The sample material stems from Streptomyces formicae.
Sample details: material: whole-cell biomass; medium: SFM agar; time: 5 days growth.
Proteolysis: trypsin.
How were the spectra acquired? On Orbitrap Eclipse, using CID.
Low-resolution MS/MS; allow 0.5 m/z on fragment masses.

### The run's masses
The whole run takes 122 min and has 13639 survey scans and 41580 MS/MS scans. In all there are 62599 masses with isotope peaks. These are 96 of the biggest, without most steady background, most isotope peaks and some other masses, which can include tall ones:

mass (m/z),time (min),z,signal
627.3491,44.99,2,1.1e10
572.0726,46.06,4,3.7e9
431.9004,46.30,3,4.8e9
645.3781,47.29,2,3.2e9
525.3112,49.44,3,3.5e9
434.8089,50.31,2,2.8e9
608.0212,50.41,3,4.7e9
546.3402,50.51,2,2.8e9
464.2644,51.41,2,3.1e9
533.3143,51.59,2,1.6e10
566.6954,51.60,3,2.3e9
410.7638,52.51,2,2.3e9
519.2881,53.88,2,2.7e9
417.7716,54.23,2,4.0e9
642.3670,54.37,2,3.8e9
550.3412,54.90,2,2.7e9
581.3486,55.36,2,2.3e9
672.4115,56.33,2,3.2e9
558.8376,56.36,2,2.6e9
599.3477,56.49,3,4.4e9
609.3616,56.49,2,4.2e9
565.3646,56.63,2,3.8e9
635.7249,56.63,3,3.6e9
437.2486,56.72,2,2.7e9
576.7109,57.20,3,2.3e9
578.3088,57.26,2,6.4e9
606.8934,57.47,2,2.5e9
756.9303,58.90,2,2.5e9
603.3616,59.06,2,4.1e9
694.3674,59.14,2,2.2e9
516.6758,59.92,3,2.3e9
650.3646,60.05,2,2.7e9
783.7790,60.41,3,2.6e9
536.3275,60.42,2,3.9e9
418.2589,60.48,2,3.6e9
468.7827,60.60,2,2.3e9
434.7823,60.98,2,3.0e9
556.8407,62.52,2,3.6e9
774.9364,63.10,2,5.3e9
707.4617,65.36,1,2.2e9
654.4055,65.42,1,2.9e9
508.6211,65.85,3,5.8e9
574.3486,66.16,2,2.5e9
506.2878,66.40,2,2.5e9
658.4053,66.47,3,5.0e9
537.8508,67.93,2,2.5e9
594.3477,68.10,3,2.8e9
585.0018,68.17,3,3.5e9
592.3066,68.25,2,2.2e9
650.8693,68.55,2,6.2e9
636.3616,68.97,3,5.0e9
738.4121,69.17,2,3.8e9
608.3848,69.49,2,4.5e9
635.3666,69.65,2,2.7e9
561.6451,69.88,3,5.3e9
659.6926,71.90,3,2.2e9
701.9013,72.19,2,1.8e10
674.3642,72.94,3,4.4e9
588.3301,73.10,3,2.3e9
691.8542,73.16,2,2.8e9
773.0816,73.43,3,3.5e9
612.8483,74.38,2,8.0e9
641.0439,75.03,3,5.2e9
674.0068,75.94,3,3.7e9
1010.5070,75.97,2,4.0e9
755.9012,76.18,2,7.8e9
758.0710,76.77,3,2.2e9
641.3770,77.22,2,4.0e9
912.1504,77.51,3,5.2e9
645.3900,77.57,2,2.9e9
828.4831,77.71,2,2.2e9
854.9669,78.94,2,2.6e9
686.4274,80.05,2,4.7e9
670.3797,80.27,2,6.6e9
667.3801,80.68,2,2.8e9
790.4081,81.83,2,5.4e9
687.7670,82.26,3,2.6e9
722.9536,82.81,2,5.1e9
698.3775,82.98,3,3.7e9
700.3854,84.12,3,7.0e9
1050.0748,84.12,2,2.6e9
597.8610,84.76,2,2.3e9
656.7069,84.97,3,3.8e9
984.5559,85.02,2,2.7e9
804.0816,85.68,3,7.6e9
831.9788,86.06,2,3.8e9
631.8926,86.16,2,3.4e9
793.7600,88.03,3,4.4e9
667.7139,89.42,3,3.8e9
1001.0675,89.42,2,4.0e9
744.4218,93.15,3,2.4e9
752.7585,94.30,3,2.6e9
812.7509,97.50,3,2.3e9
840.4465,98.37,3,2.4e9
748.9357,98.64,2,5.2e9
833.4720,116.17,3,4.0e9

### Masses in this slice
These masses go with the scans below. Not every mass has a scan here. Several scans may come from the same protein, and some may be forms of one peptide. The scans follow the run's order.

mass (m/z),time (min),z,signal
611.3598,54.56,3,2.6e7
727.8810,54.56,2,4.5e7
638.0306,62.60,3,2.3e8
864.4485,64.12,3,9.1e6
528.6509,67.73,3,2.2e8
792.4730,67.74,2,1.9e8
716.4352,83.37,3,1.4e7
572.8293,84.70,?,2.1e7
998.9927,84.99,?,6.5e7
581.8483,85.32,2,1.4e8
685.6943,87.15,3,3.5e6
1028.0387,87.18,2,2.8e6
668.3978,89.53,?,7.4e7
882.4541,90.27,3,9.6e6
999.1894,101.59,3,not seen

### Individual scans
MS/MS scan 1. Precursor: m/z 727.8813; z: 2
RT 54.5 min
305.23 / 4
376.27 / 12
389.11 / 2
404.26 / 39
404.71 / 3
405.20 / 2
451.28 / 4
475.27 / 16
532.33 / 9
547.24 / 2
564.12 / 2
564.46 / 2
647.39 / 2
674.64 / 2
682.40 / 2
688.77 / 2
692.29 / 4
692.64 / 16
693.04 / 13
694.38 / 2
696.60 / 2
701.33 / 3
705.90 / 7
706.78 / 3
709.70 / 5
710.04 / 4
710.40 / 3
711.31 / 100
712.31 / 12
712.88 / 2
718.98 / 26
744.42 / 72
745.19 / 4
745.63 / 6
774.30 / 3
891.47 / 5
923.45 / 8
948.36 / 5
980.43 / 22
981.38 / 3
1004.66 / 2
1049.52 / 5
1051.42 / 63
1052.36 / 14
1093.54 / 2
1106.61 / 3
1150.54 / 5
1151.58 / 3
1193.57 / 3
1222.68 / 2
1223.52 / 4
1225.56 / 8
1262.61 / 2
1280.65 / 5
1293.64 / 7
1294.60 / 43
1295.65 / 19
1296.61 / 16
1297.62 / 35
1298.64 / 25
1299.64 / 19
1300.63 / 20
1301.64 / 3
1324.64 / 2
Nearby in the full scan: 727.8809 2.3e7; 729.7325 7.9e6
Match: [TMTpro]-VAGPDFGTGSSR [0.99]
Labelled peaks:
  376.27 a1+
  389.11 y4-NH3+
  404.26 b1+
  475.27 b2+
  532.33 b3+
  547.24 y6-NH3+
  694.38 y7-NH3+
  711.31 y7+
  712.31 y7+ iso1
  718.98 p-H2O++
  744.42 b5+
  891.47 b6+
  923.45 y9+
  948.36 b7+
  980.43 y10+
  981.38 y10+ iso1
  1049.52 b8+
  1051.42 y11+
  1052.36 y11+ iso1
  1106.61 b9+
  1193.57 b10+
  1262.61 b11-H2O+
  1280.65 b11+

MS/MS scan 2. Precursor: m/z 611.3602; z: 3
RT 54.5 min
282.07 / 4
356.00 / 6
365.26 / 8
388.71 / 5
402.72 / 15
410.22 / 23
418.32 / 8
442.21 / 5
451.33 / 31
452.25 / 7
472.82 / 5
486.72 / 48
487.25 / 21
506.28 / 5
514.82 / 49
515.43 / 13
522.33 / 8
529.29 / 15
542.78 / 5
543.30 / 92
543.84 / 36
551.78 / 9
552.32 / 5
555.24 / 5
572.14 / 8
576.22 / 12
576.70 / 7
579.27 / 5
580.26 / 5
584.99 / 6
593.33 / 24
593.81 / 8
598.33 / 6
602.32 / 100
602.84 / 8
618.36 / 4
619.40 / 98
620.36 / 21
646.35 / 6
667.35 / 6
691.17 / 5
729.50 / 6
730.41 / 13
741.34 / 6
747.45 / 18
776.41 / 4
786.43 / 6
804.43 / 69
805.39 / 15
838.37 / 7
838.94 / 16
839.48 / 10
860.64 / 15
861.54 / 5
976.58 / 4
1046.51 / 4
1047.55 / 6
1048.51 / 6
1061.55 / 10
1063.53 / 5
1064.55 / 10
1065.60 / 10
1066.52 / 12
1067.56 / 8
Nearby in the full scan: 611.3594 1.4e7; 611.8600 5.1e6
Match: [TMTpro]-FQSHPAIQPAK[TMTpro] [0.99]
Labelled peaks:
  402.72 b4++
  451.33 y1+
  486.72 b6++
  514.82 y7++
  522.33 y2+
  543.30 b7++
  552.32 a2+
  619.40 y3+
  620.36 y3+ iso1
  667.35 b3+
  729.50 y4-H2O+
  730.41 y4-NH3+
  747.45 y4+
  776.41 a4+
  786.43 b4-H2O+
  804.43 b4+
  805.39 b4+ iso1
  860.64 y5+
  861.54 y5+ iso1

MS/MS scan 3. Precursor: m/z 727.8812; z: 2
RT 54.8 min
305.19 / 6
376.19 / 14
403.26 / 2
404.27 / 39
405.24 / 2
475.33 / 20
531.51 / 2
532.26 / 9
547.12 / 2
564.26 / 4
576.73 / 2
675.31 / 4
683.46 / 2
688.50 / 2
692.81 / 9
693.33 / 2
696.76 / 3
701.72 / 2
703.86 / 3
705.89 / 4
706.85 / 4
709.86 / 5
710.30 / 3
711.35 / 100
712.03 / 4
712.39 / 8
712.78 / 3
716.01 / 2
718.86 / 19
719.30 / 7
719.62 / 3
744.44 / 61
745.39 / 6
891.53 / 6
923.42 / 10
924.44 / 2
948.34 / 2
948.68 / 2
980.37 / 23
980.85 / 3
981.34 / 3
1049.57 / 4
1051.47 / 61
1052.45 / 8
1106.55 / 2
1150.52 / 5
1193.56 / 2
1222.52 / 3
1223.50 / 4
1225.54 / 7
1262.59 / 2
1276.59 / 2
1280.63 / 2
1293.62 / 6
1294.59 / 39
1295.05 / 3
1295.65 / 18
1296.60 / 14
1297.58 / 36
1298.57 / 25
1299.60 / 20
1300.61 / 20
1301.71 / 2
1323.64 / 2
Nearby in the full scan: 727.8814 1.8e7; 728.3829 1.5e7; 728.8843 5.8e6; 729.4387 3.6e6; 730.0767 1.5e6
The same precursor as scan 1 and at about the same time. Shared peaks include scan 1's b8+, b9+, b10+, b11+, y7+, y9+, y10+ and y11+.
Match: [TMTpro]-VAGPDFGTGSSR [0.99]
Labelled peaks:
  376.19 a1+
  404.27 b1+
  405.24 b1+ iso1
  475.33 b2+
  532.26 b3+
  564.26 y6+
  693.33 y7-H2O+
  711.35 y7+
  718.86 p-H2O++
  744.44 b5+
  745.39 b5+ iso1
  891.53 b6+
  923.42 y9+
  924.44 y9+ iso1
  980.37 y10+
  1049.57 b8+
  1051.47 y11+
  1052.45 y11+ iso1
  1106.55 b9+
  1193.56 b10+
  1262.59 b11-H2O+
  1280.63 b11+

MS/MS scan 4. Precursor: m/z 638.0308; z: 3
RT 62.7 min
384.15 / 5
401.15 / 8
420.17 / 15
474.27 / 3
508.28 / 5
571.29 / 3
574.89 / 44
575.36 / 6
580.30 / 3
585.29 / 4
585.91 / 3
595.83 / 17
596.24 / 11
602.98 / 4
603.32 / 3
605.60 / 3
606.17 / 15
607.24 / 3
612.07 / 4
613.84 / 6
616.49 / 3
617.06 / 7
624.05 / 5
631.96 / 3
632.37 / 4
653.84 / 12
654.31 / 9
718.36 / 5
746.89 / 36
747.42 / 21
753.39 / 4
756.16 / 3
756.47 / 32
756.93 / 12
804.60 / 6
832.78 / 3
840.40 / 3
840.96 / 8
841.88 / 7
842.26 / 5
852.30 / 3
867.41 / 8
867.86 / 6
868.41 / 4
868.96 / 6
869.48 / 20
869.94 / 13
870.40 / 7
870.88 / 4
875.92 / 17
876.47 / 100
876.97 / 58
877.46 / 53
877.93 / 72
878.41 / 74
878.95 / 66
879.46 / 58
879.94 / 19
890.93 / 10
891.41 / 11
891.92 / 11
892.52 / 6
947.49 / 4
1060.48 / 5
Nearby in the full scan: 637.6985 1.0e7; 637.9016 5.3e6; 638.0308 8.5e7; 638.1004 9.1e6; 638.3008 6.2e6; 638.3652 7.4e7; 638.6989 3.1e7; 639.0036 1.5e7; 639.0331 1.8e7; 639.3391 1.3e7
Match: [TMTpro]-DGEFVLNK[TMTpro]PER [0.99]
Labelled peaks:
  401.15 y3+
  420.17 b1+
  606.17 b3+
  607.24 b3+ iso1
  653.84 y8++
  746.89 y10++
  753.39 b4+
  756.47 b8++
  852.30 b5+
  869.48 b10++

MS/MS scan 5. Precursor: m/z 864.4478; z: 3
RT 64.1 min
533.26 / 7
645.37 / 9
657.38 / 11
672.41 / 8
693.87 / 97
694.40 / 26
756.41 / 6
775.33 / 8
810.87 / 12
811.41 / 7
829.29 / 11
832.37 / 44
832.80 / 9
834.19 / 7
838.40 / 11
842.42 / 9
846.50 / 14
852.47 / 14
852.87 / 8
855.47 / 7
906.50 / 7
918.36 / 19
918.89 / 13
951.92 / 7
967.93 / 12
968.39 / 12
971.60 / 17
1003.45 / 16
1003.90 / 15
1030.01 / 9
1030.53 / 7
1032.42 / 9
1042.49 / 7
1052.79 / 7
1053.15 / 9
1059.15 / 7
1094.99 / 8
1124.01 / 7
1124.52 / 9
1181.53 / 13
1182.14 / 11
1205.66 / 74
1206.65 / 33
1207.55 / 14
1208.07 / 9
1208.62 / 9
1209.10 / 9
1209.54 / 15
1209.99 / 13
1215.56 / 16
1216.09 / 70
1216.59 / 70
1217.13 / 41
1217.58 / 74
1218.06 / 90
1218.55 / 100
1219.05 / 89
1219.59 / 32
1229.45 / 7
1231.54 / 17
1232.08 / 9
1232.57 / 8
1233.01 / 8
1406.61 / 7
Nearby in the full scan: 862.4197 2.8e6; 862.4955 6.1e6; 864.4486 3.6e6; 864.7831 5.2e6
Match: [TMTpro]-VERPGPGGC[Carbamidomethyl]GDYATNVALQVAR [0.99]
Labelled peaks:
  533.26 b2+
  657.38 y6+
  672.41 b3-NH3+
  693.87 b11++
  756.41 y7+
  775.33 b12++
  810.87 b13++
  852.47 y8-H2O+ or b14-H2O++
  918.36 b15++
  951.92 y19++
  968.39 b16++
  971.60 y9+
  1003.45 b17++
  1030.01 y20++
  1042.49 y10+
  1094.99 y21++
  1124.52 b19++
  1205.66 y11+
  1206.65 y11+ iso1
  1209.54 b21++

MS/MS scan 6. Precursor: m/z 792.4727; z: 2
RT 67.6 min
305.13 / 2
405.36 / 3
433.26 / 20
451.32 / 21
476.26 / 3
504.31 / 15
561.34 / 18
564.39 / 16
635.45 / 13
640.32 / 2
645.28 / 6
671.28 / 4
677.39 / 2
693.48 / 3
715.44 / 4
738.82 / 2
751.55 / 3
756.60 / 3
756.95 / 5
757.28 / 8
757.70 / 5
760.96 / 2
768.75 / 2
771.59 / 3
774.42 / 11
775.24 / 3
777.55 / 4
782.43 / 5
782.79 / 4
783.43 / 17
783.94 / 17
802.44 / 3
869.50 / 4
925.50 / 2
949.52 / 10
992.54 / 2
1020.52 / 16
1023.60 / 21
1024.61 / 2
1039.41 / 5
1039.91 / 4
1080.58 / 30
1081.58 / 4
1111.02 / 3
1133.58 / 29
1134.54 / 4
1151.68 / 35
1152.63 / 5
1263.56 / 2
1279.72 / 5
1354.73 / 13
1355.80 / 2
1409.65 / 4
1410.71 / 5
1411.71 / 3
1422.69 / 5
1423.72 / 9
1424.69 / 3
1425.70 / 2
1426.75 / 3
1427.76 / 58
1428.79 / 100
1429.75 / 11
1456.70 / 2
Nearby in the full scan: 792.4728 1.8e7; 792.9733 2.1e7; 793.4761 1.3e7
Match: [TMTpro]-QAGPGSFALK[TMTpro] [0.99]
Labelled peaks:
  405.36 a1+
  433.26 b1+
  451.32 y1+
  476.26 a2+
  504.31 b2+
  561.34 b3+
  564.39 y2+
  635.45 y3+
  640.32 b4-H2O+
  715.44 b5+
  774.42 a6+
  782.43 y4+
  783.43 p-H2O++
  802.44 b6+
  869.50 y5+
  949.52 b7+
  992.54 a8+
  1020.52 b8+
  1023.60 y7+
  1024.61 y7+ iso1
  1080.58 y8+
  1081.58 y8+ iso1
  1133.58 b9+
  1151.68 y9+
  1152.63 y9+ iso1

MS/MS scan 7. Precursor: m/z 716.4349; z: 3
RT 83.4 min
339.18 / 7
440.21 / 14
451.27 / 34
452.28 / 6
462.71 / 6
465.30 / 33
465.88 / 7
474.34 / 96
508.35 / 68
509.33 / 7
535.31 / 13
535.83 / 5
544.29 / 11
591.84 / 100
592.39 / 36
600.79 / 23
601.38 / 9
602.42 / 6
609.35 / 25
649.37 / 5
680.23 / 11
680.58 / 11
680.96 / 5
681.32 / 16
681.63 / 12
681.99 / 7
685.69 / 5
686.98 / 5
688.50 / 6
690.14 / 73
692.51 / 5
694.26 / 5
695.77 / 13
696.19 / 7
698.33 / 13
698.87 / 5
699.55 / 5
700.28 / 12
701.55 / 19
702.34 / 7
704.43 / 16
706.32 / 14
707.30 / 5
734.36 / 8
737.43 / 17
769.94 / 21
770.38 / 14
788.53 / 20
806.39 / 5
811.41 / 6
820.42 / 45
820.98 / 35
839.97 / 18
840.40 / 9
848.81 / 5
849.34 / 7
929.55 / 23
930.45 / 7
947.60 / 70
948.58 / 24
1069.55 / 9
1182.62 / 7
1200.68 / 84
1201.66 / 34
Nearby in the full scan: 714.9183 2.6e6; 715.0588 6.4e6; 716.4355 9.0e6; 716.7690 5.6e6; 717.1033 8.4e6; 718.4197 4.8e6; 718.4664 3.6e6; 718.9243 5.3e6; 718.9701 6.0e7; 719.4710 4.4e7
Match: [TMTpro]-VVVVSPDSIPLGATGK[TMTpro] [0.99]
Labelled peaks:
  451.27 y1+
  452.28 y1+ iso1
  474.34 y7++
  508.35 y2+
  509.33 y2+ iso1
  535.31 b8-H2O++
  544.29 b8++
  591.84 b9-H2O++
  600.79 b9++
  602.42 b3+
  609.35 y3+
  649.37 b10++
  680.58 y11++
  701.55 b4+
  706.32 b11++
  734.36 b12++
  737.43 y5+
  769.94 b13++
  788.53 b5+
  820.42 b14++
  839.97 b15-H2O++
  929.55 y7-H2O+
  930.45 y7-H2O+ iso1
  947.60 y7+
  948.58 y7+ iso1
  1200.68 b9+
  1201.66 b9+ iso1

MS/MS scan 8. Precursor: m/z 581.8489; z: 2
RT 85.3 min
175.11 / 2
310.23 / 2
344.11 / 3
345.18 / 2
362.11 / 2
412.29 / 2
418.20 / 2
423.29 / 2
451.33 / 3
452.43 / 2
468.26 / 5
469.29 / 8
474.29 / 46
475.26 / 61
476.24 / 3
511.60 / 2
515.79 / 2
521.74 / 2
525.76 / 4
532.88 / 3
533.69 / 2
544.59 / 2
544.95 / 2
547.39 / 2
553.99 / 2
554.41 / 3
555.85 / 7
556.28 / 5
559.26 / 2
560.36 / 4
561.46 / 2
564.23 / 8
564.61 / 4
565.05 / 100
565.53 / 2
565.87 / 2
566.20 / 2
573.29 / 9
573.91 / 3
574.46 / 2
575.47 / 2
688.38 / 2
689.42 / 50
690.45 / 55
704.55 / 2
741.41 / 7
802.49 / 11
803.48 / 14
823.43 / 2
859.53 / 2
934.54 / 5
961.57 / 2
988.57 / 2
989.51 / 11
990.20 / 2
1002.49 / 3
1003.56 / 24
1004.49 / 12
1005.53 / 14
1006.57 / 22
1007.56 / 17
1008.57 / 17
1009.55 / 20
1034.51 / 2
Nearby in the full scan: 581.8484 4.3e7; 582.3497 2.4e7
Match: [TMTpro]-GLVDLWR [0.60]
Labelled peaks:
  175.11 y1+
  344.11 y2-NH3+
  362.11 b1+
  474.29 y3+
  475.26 b2+
  476.24 b2+ iso1
  556.28 b3-H2O+
  688.38 y5+
  689.42 b4+
  802.49 b5+

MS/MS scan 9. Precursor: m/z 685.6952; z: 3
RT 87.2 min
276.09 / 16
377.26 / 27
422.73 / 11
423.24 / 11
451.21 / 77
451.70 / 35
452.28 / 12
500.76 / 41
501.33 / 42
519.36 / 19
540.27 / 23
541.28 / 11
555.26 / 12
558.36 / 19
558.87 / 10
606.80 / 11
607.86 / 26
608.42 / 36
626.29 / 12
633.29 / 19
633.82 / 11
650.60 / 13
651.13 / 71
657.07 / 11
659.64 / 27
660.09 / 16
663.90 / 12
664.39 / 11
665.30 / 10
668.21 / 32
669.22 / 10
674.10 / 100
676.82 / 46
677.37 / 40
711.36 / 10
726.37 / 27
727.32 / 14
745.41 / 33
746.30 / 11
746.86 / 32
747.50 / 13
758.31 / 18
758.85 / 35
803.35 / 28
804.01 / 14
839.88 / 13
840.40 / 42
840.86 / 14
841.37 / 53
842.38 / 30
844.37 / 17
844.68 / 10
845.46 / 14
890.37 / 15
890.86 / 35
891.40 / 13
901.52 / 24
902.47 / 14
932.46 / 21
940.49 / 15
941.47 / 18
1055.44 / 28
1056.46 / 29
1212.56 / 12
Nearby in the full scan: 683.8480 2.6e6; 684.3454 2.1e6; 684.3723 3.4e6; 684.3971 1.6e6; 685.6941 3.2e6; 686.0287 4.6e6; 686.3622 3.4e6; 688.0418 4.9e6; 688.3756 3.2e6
Match: [TMTpro]-TLPEVGVDVDWYTTR [0.99]
Labelled peaks:
  276.09 y2+
  377.26 y3+
  500.76 b7++
  519.36 b2+
  540.27 y4+
  541.28 y4+ iso1
  558.36 b8++
  607.86 b9++
  726.37 y5+
  727.32 y5+ iso1
  745.41 b4+
  746.30 b4+ iso1
  758.85 b11++
  840.40 b12++
  841.37 y6+
  842.38 y6+ iso1
  844.37 b5+
  890.86 b13++
  901.52 b6+
  902.47 b6+ iso1
  940.49 y7+
  941.47 b14++
  1055.44 y8+

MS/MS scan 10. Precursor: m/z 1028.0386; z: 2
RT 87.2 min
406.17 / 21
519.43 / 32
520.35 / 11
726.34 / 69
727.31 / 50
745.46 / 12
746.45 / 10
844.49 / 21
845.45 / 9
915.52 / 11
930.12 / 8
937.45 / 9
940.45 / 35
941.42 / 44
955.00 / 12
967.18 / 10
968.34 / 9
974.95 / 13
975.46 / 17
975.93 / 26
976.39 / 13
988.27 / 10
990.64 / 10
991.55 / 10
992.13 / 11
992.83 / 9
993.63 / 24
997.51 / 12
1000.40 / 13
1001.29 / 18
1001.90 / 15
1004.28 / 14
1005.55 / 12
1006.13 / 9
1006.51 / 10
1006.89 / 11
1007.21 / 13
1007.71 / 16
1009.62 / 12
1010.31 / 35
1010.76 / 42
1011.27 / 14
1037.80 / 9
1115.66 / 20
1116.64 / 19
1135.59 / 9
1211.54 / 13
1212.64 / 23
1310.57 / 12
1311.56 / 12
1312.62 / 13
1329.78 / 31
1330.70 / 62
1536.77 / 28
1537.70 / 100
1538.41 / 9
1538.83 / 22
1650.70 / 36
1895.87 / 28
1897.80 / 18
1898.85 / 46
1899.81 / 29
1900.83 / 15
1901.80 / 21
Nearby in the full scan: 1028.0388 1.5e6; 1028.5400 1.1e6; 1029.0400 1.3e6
The same neutral mass as scan 9, in a different charge state and at about the same time. Shared peaks include that scan's b2+, b4+, b5+, y5+ and y7+.
Match: [TMTpro]-TLPEVGVDVDWYTTR [0.99]
Labelled peaks:
  406.17 b1+
  519.43 b2+
  520.35 b2+ iso1
  726.34 y5+
  745.46 b4+
  844.49 b5+
  845.45 b5+ iso1
  940.45 y7+
  1115.66 b8+
  1211.54 y10+
  1310.57 y11+
  1311.56 y11+ iso1
  1329.78 b10+
  1536.77 y13+

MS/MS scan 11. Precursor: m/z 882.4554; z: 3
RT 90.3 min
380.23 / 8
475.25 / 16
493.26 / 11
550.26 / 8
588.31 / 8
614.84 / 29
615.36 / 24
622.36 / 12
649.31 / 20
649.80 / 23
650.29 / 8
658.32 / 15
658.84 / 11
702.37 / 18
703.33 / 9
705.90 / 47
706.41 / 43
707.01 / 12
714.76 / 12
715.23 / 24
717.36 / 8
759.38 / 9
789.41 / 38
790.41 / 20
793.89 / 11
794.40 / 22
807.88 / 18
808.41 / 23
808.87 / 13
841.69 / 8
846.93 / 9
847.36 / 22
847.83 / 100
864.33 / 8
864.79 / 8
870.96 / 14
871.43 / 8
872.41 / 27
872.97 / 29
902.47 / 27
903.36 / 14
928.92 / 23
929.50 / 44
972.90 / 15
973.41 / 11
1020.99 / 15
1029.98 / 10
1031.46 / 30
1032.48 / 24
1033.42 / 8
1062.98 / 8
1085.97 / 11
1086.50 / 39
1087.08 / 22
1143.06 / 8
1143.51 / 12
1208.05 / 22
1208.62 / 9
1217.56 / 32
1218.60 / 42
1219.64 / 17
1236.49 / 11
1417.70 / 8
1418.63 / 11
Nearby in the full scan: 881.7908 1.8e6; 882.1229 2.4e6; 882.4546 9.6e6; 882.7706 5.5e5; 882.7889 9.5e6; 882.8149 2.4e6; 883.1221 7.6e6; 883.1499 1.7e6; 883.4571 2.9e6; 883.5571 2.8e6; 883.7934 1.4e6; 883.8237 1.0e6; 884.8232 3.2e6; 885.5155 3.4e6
Match: [TMTpro]-STEHLLNESLWELSNINEGR [0.99]
Labelled peaks:
  380.23 b4++
  475.25 y4+
  493.26 b2+
  550.26 b7++
  588.31 y5+
  614.84 b8++
  622.36 b3+
  658.32 b9++
  702.37 y6+
  703.33 y6+ iso1
  705.90 b10-H2O++
  714.76 b10++
  759.38 b4+
  789.41 y7+
  790.41 y7+ iso1
  808.41 b11++
  872.41 b5+ or b12++
  902.47 y8+
  903.36 y8+ iso1
  928.92 b13++
  1029.98 b15++
  1031.46 y9+
  1032.48 y9+ iso1
  1086.50 b16++
  1143.06 b17++
  1208.05 b18++
  1217.56 y10+
  1417.70 y12+

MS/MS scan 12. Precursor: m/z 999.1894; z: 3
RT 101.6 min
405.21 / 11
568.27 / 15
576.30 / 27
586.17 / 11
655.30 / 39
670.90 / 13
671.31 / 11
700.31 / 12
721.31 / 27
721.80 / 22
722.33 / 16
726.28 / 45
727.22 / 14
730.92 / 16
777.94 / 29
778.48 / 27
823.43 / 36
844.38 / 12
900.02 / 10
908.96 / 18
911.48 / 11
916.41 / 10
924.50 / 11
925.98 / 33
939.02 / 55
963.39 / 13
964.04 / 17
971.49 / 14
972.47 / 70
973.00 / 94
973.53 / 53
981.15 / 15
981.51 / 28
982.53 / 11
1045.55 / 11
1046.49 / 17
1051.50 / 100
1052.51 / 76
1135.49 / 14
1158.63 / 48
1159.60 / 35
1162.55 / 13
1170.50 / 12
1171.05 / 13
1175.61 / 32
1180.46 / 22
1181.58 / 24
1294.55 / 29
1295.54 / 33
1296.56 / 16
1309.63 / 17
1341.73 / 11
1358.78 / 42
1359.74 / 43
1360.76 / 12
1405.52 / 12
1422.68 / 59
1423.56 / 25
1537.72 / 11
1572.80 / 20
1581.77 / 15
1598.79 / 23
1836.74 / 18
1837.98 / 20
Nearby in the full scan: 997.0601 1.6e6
Match: [TMTpro]-LLN[Deamidated]GLDDISITLQNEPDIASYETR [0.80] or [TMTpro]-LLNGLDDISITLQNEPDIASYETR with an M+1 precursor [0.15]
Labelled peaks for the leading candidate:
  405.21 y3+
  568.27 y4+
  655.30 y5+
  726.28 y6+
  727.22 y6+ iso1
  730.92 b11++
  778.48 b12-H2O++
  908.96 b14++
  964.04 b15-H2O++
  973.00 b15++
  1046.49 b7+
  1051.50 y9+
  1052.51 y9+ iso1
  1135.49 b18++
  1162.55 y10-H2O+
  1171.05 b19++
  1175.61 y21++
  1180.46 y10+
  1294.55 y11+
  1341.73 b10-H2O+
  1359.74 b10+
  1422.68 y12+
  1423.56 y12+ iso1
  1836.74 y16+

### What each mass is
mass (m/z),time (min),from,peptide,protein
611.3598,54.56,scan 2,[TMTpro]-FQSHPAIQPAK[TMTpro],Cytochrome (A0A291QJF7)
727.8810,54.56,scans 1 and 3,[TMTpro]-VAGPDFGTGSSR,leuD
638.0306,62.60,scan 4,[TMTpro]-DGEFVLNK[TMTpro]PER,leuD
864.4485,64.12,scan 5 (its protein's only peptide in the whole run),[TMTpro]-VERPGPGGC[Carbamidomethyl]GDYATNVALQVAR,arginine--tRNA ligase (A0A291QFZ8) (rests on one peptide)
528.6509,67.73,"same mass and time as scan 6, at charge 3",[TMTpro]-QAGPGSFALK[TMTpro],Cytochrome (A0A291QJF7)
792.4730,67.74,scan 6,[TMTpro]-QAGPGSFALK[TMTpro],Cytochrome (A0A291QJF7)
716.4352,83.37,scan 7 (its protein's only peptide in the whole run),[TMTpro]-VVVVSPDSIPLGATGK[TMTpro],Long-chain-fatty-acid--CoA ligase (A0A291QJX0) (rests on one peptide)
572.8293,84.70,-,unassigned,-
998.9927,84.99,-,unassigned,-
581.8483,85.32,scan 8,[TMTpro]-GLVDLWR (uncertain),"Terpene synthase (A0A291QID3), if the peptide is right"
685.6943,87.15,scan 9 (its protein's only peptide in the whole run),[TMTpro]-TLPEVGVDVDWYTTR,Fe-S oxidoreductase (A0A291Q8C2) (rests on one peptide)
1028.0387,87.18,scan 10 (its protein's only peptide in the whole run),[TMTpro]-TLPEVGVDVDWYTTR,Fe-S oxidoreductase (A0A291Q8C2) (rests on one peptide)
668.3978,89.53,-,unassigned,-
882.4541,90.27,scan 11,[TMTpro]-STEHLLNESLWELSNINEGR,Terpene synthase (A0A291QID3)
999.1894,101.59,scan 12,[TMTpro]-LLN[Deamidated]GLDDISITLQNEPDIASYETR (modification uncertain),leuD

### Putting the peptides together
- Scans 1, 3, 4 and 12: 3 peptides of 3-isopropylmalate dehydratase small subunit (leuD, A0A291QGB7). These scans cover residues 49-59, 66-77 and 163-186 of its 197 residues.
- Scans 2 and 6: 2 peptides of Cytochrome (KY5_6932, A0A291QJF7). These scans cover residues 144-154 and 282-291 of its 464 residues.